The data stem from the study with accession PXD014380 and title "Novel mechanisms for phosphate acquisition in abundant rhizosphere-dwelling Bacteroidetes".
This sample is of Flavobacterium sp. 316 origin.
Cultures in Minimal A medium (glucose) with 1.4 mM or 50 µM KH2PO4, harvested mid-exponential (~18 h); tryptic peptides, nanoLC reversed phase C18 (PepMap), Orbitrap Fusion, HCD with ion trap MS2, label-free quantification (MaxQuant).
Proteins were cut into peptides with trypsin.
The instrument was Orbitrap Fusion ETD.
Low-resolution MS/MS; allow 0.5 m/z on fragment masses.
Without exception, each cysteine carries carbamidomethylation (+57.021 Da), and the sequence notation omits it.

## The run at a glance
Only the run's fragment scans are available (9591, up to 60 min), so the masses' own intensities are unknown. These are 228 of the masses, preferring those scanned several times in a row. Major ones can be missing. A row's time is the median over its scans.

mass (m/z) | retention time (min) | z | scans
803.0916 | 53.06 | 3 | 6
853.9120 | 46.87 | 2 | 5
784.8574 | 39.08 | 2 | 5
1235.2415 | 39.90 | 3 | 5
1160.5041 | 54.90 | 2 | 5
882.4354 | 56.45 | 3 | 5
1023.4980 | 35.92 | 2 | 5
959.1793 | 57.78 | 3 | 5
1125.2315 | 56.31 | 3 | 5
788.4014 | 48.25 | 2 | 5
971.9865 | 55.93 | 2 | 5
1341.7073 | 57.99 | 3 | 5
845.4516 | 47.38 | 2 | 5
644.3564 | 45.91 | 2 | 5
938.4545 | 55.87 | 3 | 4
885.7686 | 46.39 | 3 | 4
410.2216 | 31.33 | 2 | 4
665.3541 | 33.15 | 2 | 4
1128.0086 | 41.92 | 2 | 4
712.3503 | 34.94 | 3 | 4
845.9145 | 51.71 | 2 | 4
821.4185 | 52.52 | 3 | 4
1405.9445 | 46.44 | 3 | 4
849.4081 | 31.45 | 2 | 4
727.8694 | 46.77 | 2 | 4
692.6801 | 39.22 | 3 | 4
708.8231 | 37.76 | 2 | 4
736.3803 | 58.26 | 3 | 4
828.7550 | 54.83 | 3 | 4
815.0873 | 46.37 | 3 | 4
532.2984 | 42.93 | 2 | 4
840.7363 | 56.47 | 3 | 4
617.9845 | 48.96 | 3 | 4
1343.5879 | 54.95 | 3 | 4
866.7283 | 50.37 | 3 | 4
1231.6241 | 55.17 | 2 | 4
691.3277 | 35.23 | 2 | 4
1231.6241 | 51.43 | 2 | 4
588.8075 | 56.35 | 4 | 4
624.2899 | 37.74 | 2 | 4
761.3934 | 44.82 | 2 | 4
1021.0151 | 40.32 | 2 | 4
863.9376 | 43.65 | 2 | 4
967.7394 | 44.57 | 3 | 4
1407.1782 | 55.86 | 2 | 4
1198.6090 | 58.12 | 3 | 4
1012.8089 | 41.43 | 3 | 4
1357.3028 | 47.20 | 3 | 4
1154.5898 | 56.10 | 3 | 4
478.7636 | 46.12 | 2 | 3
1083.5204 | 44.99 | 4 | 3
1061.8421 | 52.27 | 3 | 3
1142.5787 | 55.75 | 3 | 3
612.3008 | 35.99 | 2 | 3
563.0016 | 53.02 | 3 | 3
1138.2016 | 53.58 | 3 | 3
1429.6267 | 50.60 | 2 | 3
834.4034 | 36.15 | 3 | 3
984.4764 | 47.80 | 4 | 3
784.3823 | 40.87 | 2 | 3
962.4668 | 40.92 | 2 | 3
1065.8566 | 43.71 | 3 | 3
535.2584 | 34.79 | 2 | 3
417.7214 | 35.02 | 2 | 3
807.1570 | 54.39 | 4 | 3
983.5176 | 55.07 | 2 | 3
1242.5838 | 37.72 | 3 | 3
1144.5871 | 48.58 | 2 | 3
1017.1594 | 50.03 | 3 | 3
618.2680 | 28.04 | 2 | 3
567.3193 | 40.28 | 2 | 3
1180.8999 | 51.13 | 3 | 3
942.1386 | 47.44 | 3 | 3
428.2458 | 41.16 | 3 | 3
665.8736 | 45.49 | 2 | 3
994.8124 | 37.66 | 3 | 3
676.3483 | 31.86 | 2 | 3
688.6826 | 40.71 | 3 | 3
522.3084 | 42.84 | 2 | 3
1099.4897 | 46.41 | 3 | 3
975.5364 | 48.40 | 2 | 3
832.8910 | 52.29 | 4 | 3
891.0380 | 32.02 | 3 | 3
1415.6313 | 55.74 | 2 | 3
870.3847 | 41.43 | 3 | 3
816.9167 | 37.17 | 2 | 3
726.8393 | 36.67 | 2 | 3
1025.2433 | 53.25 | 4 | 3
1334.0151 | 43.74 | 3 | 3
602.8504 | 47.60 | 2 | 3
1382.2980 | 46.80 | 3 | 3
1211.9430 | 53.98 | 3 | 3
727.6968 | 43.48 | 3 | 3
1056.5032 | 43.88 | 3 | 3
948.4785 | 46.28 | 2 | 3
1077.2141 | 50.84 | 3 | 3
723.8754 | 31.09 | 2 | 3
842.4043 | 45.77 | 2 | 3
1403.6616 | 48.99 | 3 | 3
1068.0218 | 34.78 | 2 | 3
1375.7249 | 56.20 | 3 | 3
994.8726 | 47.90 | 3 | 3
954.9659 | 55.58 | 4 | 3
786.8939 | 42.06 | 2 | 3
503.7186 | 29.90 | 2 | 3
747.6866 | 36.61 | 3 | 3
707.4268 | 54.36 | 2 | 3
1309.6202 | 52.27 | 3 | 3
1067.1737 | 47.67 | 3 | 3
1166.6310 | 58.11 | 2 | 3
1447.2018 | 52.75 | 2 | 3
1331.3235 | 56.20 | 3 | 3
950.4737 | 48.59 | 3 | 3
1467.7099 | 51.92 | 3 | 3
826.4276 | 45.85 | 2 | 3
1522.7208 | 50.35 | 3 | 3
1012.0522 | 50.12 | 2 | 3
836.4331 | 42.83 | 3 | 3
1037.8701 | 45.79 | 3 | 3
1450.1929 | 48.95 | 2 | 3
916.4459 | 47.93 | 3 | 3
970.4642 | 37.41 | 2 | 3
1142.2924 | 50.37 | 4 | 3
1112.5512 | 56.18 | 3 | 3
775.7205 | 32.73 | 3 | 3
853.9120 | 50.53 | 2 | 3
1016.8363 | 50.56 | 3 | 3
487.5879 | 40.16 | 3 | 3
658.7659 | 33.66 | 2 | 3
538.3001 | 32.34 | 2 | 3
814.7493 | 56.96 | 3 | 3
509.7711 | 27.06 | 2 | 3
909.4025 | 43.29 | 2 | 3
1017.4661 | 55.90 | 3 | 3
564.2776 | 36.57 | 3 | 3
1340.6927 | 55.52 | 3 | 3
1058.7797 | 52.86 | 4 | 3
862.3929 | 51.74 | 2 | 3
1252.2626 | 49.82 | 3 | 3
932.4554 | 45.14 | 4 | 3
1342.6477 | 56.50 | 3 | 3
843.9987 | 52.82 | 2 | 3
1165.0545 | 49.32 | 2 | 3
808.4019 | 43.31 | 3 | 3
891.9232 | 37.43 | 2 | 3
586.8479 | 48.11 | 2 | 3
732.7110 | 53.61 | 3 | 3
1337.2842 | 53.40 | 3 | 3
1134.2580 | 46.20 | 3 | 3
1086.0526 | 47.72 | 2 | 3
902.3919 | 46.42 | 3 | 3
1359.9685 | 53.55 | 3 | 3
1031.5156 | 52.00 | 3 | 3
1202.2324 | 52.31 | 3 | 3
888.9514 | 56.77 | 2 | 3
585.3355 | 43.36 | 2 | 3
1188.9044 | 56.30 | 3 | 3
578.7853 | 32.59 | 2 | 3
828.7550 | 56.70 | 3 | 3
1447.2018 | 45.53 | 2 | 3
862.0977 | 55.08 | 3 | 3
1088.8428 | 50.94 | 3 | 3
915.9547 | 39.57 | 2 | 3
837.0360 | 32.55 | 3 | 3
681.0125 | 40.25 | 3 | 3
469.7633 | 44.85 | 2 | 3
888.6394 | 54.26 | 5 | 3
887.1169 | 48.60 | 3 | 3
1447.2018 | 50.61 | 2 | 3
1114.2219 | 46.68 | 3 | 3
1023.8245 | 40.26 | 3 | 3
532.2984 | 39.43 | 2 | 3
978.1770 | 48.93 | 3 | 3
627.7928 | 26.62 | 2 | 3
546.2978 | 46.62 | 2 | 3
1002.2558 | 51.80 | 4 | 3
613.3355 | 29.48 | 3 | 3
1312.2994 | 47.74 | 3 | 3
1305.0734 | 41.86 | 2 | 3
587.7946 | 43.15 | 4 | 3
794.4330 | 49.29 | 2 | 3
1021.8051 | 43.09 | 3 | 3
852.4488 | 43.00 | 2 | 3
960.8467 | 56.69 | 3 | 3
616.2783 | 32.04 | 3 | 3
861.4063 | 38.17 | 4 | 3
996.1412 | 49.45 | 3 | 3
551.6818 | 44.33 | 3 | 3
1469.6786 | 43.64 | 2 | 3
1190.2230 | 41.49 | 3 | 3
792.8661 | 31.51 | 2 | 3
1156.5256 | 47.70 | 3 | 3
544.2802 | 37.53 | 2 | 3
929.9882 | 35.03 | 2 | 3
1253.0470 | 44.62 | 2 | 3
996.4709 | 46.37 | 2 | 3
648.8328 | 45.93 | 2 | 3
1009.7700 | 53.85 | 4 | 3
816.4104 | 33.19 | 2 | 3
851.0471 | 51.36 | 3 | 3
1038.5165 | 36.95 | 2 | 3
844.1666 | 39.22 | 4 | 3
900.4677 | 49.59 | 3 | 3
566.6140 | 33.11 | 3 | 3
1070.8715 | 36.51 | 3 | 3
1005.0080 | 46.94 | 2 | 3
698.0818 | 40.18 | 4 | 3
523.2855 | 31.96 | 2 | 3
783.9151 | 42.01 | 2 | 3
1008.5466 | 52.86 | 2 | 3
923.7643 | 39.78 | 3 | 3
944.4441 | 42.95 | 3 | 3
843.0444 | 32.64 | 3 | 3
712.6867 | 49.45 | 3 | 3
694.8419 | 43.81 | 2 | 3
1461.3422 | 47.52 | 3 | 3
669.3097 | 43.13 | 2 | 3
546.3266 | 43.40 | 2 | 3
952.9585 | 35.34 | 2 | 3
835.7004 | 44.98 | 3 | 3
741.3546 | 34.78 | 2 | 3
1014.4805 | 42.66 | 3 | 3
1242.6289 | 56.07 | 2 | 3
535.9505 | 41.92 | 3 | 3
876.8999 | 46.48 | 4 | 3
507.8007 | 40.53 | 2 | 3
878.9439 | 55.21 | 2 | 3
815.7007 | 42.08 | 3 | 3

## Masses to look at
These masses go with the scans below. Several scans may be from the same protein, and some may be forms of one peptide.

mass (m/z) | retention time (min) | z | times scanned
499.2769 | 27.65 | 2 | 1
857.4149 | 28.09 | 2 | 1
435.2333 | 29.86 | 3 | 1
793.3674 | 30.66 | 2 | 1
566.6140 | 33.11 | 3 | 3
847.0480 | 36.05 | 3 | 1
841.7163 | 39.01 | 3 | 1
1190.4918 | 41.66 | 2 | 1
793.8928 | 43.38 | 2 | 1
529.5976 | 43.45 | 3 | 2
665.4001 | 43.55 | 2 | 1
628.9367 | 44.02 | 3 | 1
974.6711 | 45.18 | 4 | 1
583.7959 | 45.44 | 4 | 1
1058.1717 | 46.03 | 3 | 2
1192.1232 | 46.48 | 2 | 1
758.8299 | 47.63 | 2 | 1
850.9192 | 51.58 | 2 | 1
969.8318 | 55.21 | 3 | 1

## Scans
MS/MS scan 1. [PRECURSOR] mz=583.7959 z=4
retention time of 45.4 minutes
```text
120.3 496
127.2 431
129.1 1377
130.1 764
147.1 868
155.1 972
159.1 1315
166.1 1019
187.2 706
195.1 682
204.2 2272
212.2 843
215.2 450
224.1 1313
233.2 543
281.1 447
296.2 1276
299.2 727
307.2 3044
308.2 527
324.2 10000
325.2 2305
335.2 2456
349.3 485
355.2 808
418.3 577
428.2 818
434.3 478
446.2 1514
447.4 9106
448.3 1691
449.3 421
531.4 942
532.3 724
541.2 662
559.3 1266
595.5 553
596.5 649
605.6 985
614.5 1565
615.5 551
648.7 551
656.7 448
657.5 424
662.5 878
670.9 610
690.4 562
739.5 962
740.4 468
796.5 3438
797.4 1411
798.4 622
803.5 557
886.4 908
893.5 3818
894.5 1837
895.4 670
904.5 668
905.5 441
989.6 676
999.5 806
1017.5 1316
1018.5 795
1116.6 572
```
Assignments: {"147.1": "y1", "204.2": "y2", "335.2": "y3", "448.3": "y4", "739.5": "y7", "796.5": "y8", "893.5": "y9", "447.4": "y9^2", "324.2": "b2", "614.5": "b10^2", "670.9": "b11^2", "999.5": "b18^2", "129.1": "y1-H2O", "187.2": "y2-NH3", "605.6": "b10-H2O^2", "296.2": "a2", "449.3": "y4 iso1", "740.4": "y7 iso1", "894.5": "y9 iso1"}
What it could be: {"WHPEKPYGMTLVPGGSFIMGK": "99%"}
From: GldK (pkn1_2, A0A1G5KD68, Flavobacterium anhuiense)

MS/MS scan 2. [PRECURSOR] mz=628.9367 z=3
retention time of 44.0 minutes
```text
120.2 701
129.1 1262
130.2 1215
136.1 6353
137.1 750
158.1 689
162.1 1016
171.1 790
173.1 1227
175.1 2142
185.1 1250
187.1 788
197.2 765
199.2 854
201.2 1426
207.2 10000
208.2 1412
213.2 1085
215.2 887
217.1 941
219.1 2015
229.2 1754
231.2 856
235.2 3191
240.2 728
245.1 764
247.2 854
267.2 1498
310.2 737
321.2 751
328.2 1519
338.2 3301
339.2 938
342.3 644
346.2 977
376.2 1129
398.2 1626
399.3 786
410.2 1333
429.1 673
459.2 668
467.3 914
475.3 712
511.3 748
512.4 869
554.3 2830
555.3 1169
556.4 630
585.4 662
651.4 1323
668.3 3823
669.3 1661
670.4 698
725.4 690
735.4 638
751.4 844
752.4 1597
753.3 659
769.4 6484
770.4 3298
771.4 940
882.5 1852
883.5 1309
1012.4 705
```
Assignments: {"175.1": "y1", "338.2": "y2", "467.3": "y3", "554.3": "y4", "668.3": "y5", "769.4": "y6", "882.5": "y7", "235.2": "b2", "398.2": "b3", "158.1": "y1-NH3", "321.2": "y2-NH3", "651.4": "y5-NH3", "751.4": "y6-H2O", "752.4": "y6-NH3", "735.4": "y12-H2O^2", "217.1": "b2-H2O", "207.2": "a2", "120.2": "Imm-F", "136.1": "Imm-Y", "555.3": "y4 iso1", "669.3": "y5 iso1", "753.3": "y6-NH3 iso1", "770.4": "y6 iso1", "883.5": "y7 iso1"}
What it could be: {"SFYMDETEITNSEYR": "99%"}
From: GldK (pkn1_2, A0A1G5KD68, Flavobacterium anhuiense)

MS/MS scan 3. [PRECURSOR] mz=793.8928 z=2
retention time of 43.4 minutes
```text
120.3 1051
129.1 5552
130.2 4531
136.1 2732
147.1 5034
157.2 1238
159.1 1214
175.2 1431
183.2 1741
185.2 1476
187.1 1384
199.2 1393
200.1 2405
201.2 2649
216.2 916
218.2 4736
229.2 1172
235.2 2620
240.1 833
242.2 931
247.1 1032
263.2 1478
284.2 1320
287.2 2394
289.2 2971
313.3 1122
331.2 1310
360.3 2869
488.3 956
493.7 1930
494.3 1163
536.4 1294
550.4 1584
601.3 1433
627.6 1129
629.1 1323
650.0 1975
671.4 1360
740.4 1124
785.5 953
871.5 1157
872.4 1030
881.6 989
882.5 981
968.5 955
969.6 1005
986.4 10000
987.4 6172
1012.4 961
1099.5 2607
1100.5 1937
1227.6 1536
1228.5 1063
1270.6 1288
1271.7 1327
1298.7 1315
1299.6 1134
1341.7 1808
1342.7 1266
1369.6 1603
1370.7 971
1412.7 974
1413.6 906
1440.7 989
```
Assignments: {"147.1": "y1", "218.2": "y2", "289.2": "y3", "360.3": "y4", "488.3": "y5", "601.3": "y6", "740.4": "b5", "871.5": "b6", "986.4": "b7", "493.7": "b7^2", "1099.5": "b8", "550.4": "b8^2", "1227.6": "b9", "1298.7": "b10", "650.0": "b10^2", "1369.6": "b11", "1440.7": "b12", "129.1": "y1-H2O", "200.1": "y2-H2O", "287.2": "b2-NH3", "1270.6": "a10", "1341.7": "a11", "1412.7": "a12", "136.1": "Imm-Y", "159.1": "Imm-W", "987.4": "b7 iso1", "1100.5": "b8 iso1", "1228.5": "b9 iso1", "1299.6": "b10 iso1", "1370.7": "b11 iso1"}
What it could be: {"FRYSWMDIQAAAK": "99%"}
From: GldK (pkn1_2, A0A1G5KD68, Flavobacterium anhuiense)

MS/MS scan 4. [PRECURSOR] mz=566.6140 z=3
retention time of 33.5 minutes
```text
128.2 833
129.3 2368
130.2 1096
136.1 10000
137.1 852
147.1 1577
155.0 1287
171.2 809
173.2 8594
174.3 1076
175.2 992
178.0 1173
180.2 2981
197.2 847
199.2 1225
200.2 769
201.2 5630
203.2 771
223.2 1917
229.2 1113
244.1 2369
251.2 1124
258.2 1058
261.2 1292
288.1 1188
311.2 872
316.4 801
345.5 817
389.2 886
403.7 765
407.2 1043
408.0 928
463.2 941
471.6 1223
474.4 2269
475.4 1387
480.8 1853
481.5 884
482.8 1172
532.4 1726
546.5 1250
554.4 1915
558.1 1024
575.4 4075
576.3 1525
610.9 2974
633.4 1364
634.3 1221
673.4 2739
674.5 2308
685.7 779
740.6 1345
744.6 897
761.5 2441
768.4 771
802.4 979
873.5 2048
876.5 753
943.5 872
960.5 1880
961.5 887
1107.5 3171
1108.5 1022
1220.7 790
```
Assignments: {"147.1": "y1", "474.4": "y4", "575.4": "y5", "674.5": "y6", "802.4": "y7", "960.5": "y9", "480.8": "y9^2", "546.5": "y10^2", "685.7": "y12^2", "201.2": "b2", "943.5": "y9-NH3", "311.2": "b3-H2O", "389.2": "b7-H2O^2", "173.2": "a2", "136.1": "Imm-Y", "576.3": "y5 iso1", "961.5": "y9 iso1"}
What it could be: {"TVQDYMGTQVTGNRK": "99%"}
From: GldK (pkn1_2, A0A1G5KD68, Flavobacterium anhuiense)

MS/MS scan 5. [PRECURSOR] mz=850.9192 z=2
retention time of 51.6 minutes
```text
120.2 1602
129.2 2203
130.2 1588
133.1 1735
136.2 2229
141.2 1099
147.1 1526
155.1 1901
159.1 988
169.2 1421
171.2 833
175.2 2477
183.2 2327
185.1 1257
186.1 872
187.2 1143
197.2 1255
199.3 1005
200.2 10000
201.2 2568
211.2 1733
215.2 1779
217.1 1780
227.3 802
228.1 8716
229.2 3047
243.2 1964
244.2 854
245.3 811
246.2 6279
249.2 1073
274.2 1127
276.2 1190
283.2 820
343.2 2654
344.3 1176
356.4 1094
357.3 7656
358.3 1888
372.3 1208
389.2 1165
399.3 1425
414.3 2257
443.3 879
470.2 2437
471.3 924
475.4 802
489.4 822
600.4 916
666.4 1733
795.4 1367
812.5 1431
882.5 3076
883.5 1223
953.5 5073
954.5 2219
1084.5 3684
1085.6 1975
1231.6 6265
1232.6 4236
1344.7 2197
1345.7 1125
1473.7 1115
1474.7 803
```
Assignments: {"276.2": "y2", "389.2": "y3", "666.4": "y5", "795.4": "y6", "882.5": "y7", "953.5": "y8", "1084.5": "y9", "1231.6": "y10", "1344.7": "y11", "1473.7": "y12", "228.1": "b2", "357.3": "b3", "470.2": "b4", "171.2": "y1-H2O", "372.3": "y3-NH3", "211.2": "b2-NH3", "600.4": "b5-NH3", "200.2": "a2", "120.2": "Imm-F", "136.2": "Imm-Y", "358.3": "b3 iso1", "471.3": "b4 iso1", "883.5": "y7 iso1", "954.5": "y8 iso1", "1085.6": "y9 iso1", "1232.6": "y10 iso1", "1345.7": "y11 iso1", "1474.7": "y12 iso1"}
What it could be: {"NIEIFMASENYLSR(me)": "60%", "NIEIFMASE(me)NYLSR": "10%", "none of these": "30%"}
From: Susd and RagB outer membrane lipoprotein (SAMN02927916_4016, A0ABY0M4T9, Flavobacterium anhuiense), if the peptide is right

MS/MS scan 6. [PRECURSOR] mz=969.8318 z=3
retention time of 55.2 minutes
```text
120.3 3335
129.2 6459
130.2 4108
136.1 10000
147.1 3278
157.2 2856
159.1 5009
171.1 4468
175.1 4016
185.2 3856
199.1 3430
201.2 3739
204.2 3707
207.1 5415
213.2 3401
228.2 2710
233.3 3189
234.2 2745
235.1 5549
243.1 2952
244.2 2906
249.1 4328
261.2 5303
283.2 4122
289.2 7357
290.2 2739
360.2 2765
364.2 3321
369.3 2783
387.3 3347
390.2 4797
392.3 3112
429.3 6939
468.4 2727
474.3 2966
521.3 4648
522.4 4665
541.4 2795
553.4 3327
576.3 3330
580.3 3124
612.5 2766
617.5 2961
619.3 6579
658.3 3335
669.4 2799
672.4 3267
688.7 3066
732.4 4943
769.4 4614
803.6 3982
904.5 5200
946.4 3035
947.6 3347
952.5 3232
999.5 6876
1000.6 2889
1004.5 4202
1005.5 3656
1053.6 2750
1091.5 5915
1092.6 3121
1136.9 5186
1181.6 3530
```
Assignments: none
What it could be: none found

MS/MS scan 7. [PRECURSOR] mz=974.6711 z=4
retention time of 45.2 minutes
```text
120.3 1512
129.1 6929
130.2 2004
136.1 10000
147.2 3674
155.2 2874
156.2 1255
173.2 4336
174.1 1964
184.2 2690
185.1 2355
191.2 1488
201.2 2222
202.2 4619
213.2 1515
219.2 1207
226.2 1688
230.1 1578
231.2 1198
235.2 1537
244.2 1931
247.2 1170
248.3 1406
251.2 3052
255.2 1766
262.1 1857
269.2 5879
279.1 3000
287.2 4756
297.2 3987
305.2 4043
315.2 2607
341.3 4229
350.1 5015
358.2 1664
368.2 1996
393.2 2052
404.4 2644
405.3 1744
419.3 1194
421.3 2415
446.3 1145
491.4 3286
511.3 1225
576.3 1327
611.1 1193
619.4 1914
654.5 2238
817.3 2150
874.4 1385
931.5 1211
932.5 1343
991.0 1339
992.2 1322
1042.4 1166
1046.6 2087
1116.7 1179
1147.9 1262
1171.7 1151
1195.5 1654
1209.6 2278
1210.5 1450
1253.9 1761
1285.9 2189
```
Assignments: {"147.2": "y1", "248.3": "y2", "305.2": "y3", "404.4": "y4", "491.4": "y5", "654.5": "y6", "817.3": "y7", "931.5": "y8", "1046.6": "y9", "1209.6": "y10", "991.0": "y16^2", "202.2": "b3", "315.2": "b4", "251.2": "b6^2", "129.1": "y1-H2O", "184.2": "b3-H2O", "297.2": "b4-H2O", "368.2": "b5-H2O or b8^2", "120.3": "Imm-F", "136.1": "Imm-Y", "1210.5": "y10 iso1"}
What it could be: {"GGSIADYAFNDSDPEKM(ox)TAYDKYMYDNYYSVGTK": "80%", "GGSIADYAFNDSDPEKMTAYDKYM(ox)YDNYYSVGTK": "10%"}
From: GldK (pkn1_2, A0A1G5KD68, Flavobacterium anhuiense)

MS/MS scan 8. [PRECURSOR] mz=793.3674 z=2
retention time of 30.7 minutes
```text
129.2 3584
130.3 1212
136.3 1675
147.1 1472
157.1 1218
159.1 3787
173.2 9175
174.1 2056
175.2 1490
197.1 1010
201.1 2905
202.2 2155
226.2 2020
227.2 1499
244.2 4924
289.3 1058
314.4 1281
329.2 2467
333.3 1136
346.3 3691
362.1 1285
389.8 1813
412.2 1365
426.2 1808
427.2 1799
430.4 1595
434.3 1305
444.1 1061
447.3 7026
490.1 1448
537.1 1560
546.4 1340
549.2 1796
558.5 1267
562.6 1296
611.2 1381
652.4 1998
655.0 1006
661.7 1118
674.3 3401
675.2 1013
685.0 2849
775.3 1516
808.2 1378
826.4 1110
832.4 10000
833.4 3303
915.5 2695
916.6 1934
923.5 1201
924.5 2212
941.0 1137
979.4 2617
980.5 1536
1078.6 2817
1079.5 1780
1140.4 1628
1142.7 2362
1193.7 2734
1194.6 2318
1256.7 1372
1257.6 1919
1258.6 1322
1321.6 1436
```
Assignments: {"175.2": "y1", "289.3": "y2", "346.3": "y3", "447.3": "y4", "546.4": "y5", "674.3": "y6", "775.3": "y7", "832.4": "y8", "979.4": "y9", "1142.7": "y10", "1257.6": "y11", "201.1": "b2", "329.2": "b3", "444.1": "b4", "157.1": "y1-H2O", "426.2": "b4-H2O", "173.2": "a2", "675.2": "y6 iso1", "833.4": "y8 iso1", "980.5": "y9 iso1", "1258.6": "y11 iso1"}
What it could be: {"TVQDYM(ox)GTQVTGNR": "99%"}
From: GldK (pkn1_2, A0A1G5KD68, Flavobacterium anhuiense)

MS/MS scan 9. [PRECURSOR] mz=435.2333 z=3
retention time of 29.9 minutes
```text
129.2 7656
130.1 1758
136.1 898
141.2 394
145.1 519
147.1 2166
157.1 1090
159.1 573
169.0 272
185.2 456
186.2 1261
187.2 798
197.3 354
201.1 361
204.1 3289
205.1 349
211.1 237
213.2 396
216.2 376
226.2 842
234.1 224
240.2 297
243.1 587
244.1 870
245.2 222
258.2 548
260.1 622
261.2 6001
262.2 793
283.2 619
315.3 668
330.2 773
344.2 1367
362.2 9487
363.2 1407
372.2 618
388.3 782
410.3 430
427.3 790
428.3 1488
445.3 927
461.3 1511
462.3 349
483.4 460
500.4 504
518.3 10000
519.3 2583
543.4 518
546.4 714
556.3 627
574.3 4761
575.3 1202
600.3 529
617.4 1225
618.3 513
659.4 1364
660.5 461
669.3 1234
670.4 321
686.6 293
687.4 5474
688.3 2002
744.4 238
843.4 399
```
Assignments: {"147.1": "y1", "204.1": "y2", "261.2": "y3", "362.2": "y4", "461.3": "y5", "518.3": "y6", "617.4": "y7", "145.1": "b2", "260.1": "b3", "388.3": "b4", "445.3": "b5", "574.3": "b6", "687.4": "b7", "843.4": "b9", "129.2": "y1-H2O", "244.1": "y3-NH3", "500.4": "y6-H2O", "428.3": "b5-NH3", "556.3": "b6-H2O", "669.3": "b7-H2O", "344.2": "b7^2 or y4-H2O", "363.2": "y4 iso1", "462.3": "y5 iso1", "519.3": "y6 iso1", "575.3": "b6 iso1", "618.3": "y7 iso1", "670.4": "b7-H2O iso1", "688.3": "b7 iso1"}
What it could be: {"SGDKGELVGVTGGK": "99%"}
From: GldK (pkn1_2, A0A1G5KD68, Flavobacterium anhuiense)

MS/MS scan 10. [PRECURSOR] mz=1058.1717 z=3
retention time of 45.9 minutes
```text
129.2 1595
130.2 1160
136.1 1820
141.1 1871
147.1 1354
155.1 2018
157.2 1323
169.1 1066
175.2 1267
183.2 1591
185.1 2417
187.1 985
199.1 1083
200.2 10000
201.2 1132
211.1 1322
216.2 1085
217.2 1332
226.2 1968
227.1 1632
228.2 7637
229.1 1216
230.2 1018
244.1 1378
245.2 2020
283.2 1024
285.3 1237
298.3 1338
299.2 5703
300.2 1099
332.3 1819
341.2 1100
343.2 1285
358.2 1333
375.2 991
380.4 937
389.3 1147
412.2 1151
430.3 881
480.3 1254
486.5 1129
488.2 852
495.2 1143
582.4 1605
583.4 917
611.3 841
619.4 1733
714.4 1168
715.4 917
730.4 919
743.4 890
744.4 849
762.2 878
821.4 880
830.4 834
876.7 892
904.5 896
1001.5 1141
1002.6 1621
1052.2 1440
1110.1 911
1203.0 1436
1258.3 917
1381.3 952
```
Assignments: none
What it could be: unknown

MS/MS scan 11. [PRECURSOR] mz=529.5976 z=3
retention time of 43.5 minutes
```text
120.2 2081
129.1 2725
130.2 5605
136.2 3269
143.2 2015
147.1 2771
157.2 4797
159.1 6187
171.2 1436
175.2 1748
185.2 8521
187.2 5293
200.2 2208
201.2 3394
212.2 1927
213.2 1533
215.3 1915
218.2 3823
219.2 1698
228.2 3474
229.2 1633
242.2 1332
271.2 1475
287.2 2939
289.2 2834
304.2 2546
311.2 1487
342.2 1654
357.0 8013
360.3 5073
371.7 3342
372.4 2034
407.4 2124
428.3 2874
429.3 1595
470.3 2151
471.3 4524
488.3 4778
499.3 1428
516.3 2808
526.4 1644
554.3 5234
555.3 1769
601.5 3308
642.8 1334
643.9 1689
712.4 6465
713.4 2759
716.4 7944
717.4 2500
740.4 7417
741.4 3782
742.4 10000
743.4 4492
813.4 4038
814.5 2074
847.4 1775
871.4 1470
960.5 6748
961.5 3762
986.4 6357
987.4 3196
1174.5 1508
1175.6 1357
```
The same neutral mass as scan 3, in a different charge state and at about the same time. The peaks in common include scan 3's b6, b7, y1, y2, y3, y4, y5 and y6.
Assignments: {"147.1": "y1", "218.2": "y2", "289.2": "y3", "360.3": "y4", "488.3": "y5", "601.5": "y6", "716.4": "y7", "847.4": "y8", "642.8": "y11^2", "304.2": "b2", "554.3": "b4", "740.4": "b5", "871.4": "b6", "986.4": "b7", "129.1": "y1-H2O", "200.2": "y2-H2O", "271.2": "y3-H2O", "342.2": "y4-H2O", "470.3": "y5-H2O", "287.2": "b2-NH3", "136.2": "Imm-Y", "159.1": "Imm-W", "555.3": "b4 iso1", "717.4": "y7 iso1", "741.4": "b5 iso1", "987.4": "b7 iso1"}
What it could be: {"FRYSWMDIQAAAK": "99%"}
From: GldK (pkn1_2, A0A1G5KD68, Flavobacterium anhuiense)

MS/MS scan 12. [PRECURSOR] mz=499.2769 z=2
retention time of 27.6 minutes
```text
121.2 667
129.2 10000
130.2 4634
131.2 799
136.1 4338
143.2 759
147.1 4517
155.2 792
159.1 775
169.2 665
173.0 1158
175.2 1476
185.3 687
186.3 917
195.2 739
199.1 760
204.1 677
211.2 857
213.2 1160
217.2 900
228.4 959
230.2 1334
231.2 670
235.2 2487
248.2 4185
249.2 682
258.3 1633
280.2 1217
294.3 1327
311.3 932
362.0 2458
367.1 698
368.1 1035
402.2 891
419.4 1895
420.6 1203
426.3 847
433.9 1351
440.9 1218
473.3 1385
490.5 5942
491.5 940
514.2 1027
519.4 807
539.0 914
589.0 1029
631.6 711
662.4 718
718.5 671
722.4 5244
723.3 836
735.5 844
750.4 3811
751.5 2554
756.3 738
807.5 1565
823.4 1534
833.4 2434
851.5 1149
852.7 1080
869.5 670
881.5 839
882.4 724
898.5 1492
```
Assignments: {"147.1": "y1", "248.2": "y2", "735.5": "y6", "898.5": "y7", "419.4": "b3", "294.3": "b5^2", "750.4": "b6", "851.5": "b7", "129.2": "y1-H2O", "230.2": "y2-H2O", "718.5": "y6-NH3", "881.5": "y7-NH3", "402.2": "b3-NH3", "473.3": "b4-NH3", "833.4": "b7-H2O", "235.2": "a2", "823.4": "a7", "490.5": "precursor-H2O^2", "136.1": "Imm-Y"}
What it could be: {"VYRAPYTK": "99%"}
From: PKD domain containing protein (NU08_4303, A0A444VSW5, Flavobacterium anhuiense)

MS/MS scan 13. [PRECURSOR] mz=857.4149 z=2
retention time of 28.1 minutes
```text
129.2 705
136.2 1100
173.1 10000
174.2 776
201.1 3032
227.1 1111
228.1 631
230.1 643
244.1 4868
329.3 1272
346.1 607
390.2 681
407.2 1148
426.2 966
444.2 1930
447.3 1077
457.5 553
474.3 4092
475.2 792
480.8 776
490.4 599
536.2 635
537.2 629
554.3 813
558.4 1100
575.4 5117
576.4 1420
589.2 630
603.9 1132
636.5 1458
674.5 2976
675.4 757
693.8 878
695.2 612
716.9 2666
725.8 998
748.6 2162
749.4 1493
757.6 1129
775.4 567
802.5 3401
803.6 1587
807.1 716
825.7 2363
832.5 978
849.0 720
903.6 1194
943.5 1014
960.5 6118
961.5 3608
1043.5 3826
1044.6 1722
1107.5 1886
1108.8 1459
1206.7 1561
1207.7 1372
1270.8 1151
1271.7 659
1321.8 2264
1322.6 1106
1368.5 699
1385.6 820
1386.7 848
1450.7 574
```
Relative to scan 4, this peptide measures about 16.00 Da heavier. Recurring here: that scan's b2, y4, y5, y6, y7, y9 and y9^2. Shifted by that mass, divided by the ion's charge: scan 4's y10^2 to 554.3.
Assignments: {"474.3": "y4", "575.4": "y5", "674.5": "y6", "802.5": "y7", "903.6": "y8", "960.5": "y9", "480.8": "y9^2", "1107.5": "y10", "554.3": "y10^2", "1270.8": "y11", "1385.6": "y12", "757.6": "y13^2", "807.1": "y14^2", "201.1": "b2", "329.3": "b3", "444.2": "b4", "129.2": "y1-H2O", "558.4": "y5-NH3", "943.5": "y9-NH3", "1368.5": "y12-NH3", "426.2": "b4-H2O", "589.2": "b5-H2O", "173.1": "a2", "136.2": "Imm-Y", "475.2": "y4 iso1", "576.4": "y5 iso1", "675.4": "y6 iso1", "803.6": "y7 iso1", "961.5": "y9 iso1", "1271.7": "y11 iso1", "1386.7": "y12 iso1"}
What it could be: {"TVQDYM(ox)GTQVTGNRK": "99%"}
From: GldK (pkn1_2, A0A1G5KD68, Flavobacterium anhuiense)

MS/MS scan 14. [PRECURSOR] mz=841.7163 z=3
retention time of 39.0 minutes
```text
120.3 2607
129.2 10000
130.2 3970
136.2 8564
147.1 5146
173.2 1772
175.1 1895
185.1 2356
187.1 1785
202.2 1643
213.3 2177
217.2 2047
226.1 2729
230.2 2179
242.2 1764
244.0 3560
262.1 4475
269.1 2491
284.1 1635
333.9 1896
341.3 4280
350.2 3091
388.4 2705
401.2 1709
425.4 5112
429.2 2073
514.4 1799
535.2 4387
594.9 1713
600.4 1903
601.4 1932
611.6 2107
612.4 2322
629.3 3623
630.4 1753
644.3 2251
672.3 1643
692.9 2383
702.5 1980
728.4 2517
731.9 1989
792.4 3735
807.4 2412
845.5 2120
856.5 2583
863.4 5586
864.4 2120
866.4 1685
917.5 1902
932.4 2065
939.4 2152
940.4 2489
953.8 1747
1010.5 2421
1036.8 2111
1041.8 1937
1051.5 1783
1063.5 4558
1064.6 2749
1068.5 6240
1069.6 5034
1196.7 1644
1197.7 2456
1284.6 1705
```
Assignments: {"147.1": "y1", "262.1": "y2", "425.4": "y3", "728.4": "y6", "856.5": "y7", "1197.7": "y10", "1284.6": "y11", "866.4": "y15^2", "514.4": "b6", "629.3": "b7", "792.4": "b8", "863.4": "b9", "1010.5": "b10", "129.2": "y1-H2O", "226.1": "b3-NH3", "845.5": "b9-H2O", "601.4": "a7", "213.3": "y3^2 or b5-H2O^2", "429.2": "y11^3 or y7^2", "120.3": "Imm-F", "136.2": "Imm-Y", "630.4": "b7 iso1", "864.4": "b9 iso1"}
What it could be: {"KGGSIADYAFNDSDPEKMTAYDK": "99%"}
From: GldK (pkn1_2, A0A1G5KD68, Flavobacterium anhuiense)

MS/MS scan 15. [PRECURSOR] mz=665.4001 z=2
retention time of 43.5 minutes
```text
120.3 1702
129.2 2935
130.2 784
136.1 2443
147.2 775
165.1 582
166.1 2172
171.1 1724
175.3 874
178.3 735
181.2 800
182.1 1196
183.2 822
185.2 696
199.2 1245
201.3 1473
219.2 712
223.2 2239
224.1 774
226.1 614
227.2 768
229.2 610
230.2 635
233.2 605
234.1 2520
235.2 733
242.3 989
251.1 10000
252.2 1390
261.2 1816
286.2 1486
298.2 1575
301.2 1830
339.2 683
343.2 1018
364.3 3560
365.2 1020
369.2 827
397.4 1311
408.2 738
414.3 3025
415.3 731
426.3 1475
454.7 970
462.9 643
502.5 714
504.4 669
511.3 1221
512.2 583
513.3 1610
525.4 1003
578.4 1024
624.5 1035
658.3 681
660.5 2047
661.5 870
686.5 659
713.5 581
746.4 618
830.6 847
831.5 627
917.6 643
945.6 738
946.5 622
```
Assignments: {"182.1": "y1", "578.4": "y5", "251.1": "b2", "364.3": "b3", "511.3": "b4", "624.5": "b5", "525.4": "b9^2", "165.1": "y1-NH3", "233.2": "b2-H2O", "223.2": "a2", "120.3": "Imm-F", "136.1": "Imm-Y", "365.2": "b3 iso1"}
What it could be: {"LHIFIKPTVVY": "99%"}
From: Type II and III secretion system protein (BWK62_14115, A0A246G7L3, Flavobacterium columnare)

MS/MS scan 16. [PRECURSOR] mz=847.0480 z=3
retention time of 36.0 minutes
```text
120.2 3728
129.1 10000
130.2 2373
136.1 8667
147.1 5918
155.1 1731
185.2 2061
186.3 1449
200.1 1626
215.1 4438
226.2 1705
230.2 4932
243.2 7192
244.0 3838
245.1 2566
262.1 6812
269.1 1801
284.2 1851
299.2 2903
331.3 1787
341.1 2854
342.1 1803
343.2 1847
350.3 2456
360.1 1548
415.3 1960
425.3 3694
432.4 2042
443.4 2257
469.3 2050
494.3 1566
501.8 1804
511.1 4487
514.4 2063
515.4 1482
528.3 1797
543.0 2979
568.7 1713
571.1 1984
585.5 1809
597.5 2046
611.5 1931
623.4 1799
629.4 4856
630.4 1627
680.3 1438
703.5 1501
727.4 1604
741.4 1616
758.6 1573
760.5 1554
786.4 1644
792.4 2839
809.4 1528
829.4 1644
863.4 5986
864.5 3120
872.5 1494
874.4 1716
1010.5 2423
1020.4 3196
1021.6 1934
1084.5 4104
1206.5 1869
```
Relative to scan 14, the neutral mass is about 16.00 Da heavier. Shared peaks include that scan's b6, b7, b8, b9, b10, y1, y2 and y3. Shifted by that mass, divided by the ion's charge: that scan's y7 to 872.5, y15^2 to 874.4.
Assignments: {"147.1": "y1", "262.1": "y2", "425.3": "y3", "299.2": "y5^2", "872.5": "y7", "874.4": "y15^2", "1206.5": "y22^2", "243.2": "b3", "443.4": "b5", "514.4": "b6", "629.4": "b7", "792.4": "b8", "863.4": "b9", "432.4": "b9^2", "1010.5": "b10", "129.1": "y1-H2O", "226.2": "b3-NH3", "611.5": "b12-H2O^2", "215.1": "a3", "120.2": "Imm-F", "136.1": "Imm-Y", "630.4": "b7 iso1", "864.5": "b9 iso1"}
What it could be: {"KGGSIADYAFNDSDPEKM(ox)TAYDK": "99%"}
From: GldK (pkn1_2, A0A1G5KD68, Flavobacterium anhuiense)

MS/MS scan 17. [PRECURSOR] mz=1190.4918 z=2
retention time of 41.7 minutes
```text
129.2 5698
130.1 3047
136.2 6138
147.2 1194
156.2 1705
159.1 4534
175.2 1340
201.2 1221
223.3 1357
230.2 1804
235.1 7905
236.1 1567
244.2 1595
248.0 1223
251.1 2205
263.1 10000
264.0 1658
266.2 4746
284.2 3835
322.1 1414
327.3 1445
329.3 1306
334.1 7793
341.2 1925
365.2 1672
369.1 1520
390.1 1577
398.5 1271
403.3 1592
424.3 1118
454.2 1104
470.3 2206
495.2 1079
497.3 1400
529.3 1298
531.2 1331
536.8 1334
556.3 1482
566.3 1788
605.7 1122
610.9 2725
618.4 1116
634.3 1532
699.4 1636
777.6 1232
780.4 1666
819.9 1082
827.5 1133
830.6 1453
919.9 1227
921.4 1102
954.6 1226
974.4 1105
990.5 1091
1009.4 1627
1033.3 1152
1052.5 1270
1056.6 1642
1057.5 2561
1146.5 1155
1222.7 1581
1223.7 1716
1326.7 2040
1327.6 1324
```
Assignments: {"147.2": "y1", "284.2": "y2", "470.3": "y3", "780.4": "y5", "1009.4": "y7", "1146.5": "y8", "263.1": "b2", "334.1": "b3", "497.3": "b4", "990.5": "b8", "129.2": "y1-H2O", "266.2": "y2-H2O", "566.3": "b5-H2O", "235.1": "a2", "556.3": "a5", "136.2": "Imm-Y", "159.1": "Imm-W"}
What it could be: {"DFAYSYNEPM(ox)HNDYFWHK": "99%"}
From: GldK (pkn1_2, A0A1G5KD68, Flavobacterium anhuiense)

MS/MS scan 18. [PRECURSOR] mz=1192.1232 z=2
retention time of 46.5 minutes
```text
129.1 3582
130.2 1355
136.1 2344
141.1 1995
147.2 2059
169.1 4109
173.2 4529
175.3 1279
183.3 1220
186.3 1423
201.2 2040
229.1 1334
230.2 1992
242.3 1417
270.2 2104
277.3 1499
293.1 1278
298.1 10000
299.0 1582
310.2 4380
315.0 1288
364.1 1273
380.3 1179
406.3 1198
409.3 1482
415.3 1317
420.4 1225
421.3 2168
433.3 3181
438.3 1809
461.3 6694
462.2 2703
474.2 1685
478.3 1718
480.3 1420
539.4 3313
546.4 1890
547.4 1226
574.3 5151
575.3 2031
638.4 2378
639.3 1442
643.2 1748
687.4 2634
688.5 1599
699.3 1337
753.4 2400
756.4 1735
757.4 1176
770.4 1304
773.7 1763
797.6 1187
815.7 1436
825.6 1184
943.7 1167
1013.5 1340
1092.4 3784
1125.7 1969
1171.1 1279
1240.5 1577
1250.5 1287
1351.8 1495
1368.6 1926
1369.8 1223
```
Assignments: none
What it could be: no confident match

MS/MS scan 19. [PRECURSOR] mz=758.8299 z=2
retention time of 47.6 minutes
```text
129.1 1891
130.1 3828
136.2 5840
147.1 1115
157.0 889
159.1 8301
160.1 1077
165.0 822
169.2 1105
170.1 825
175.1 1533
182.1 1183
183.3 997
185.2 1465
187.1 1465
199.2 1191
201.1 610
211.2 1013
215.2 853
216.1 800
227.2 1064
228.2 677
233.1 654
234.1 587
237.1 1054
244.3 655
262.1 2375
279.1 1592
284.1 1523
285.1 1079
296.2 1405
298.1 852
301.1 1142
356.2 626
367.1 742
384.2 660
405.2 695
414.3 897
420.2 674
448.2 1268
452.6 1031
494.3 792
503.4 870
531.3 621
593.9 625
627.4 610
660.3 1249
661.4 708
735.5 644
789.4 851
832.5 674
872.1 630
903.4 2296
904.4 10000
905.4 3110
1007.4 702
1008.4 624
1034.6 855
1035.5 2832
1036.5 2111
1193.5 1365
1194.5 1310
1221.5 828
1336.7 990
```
Assignments: {"182.1": "y1", "296.2": "y2", "384.2": "b3", "531.3": "b4", "660.3": "b5", "789.4": "b6", "904.4": "b7", "1035.5": "b8", "1221.5": "b9", "279.1": "y2-NH3", "367.1": "b3-NH3", "356.2": "a3", "503.4": "a4", "1007.4": "a8", "1193.5": "a9", "136.2": "Imm-Y", "159.1": "Imm-W", "661.4": "b5 iso1", "905.4": "b7 iso1", "1036.5": "b8 iso1"}
What it could be: {"IRNFEEDMWNY": "99%"}
From: Protein GldO (NU08_1357, A0A444W214, Flavobacterium anhuiense)

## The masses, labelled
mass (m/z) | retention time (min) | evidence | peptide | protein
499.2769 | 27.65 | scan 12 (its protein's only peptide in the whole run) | VYRAPYTK | PKD domain containing protein (A0A444VSW5) (rests on one peptide)
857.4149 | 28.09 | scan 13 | TVQDYM(ox)GTQVTGNRK | GldK (A0A1G5KD68)
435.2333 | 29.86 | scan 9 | SGDKGELVGVTGGK | GldK (A0A1G5KD68)
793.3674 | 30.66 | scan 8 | TVQDYM(ox)GTQVTGNR | GldK (A0A1G5KD68)
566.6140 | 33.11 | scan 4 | TVQDYMGTQVTGNRK | GldK (A0A1G5KD68)
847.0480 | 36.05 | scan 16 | KGGSIADYAFNDSDPEKM(ox)TAYDK | GldK (A0A1G5KD68)
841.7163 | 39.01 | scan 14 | KGGSIADYAFNDSDPEKMTAYDK | GldK (A0A1G5KD68)
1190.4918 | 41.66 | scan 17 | DFAYSYNEPM(ox)HNDYFWHK | GldK (A0A1G5KD68)
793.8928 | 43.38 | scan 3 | FRYSWMDIQAAAK | GldK (A0A1G5KD68)
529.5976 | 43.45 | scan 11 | FRYSWMDIQAAAK | GldK (A0A1G5KD68)
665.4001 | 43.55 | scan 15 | LHIFIKPTVVY | Type II and III secretion system protein (A0A246G7L3)
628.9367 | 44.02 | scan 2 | SFYMDETEITNSEYR | GldK (A0A1G5KD68)
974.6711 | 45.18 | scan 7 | GGSIADYAFNDSDPEKM(ox)TAYDKYMYDNYYSVGTK (site uncertain) | GldK (A0A1G5KD68)
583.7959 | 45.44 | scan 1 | WHPEKPYGMTLVPGGSFIMGK | GldK (A0A1G5KD68)
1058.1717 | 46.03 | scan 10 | unlabelled | -
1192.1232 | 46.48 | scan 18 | unlabelled | -
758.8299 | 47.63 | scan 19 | IRNFEEDMWNY | Protein GldO (A0A444W214)
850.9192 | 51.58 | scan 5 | NIEIFMASENYLSR(me) (uncertain) | Susd and RagB outer membrane lipoprotein (A0ABY0M4T9), if the peptide is right
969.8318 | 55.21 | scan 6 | unlabelled | -

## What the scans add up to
- Scans 1, 2, 3, 4, 7, 8, 9, 11, 13, 14, 16 and 17: 9 peptides of GldK (pkn1_2, A0A1G5KD68, Flavobacterium anhuiense). These scans cover residues 20-54, 74-88, 121-155, 210-222, 249-266 and 449-463 of its 464 residues.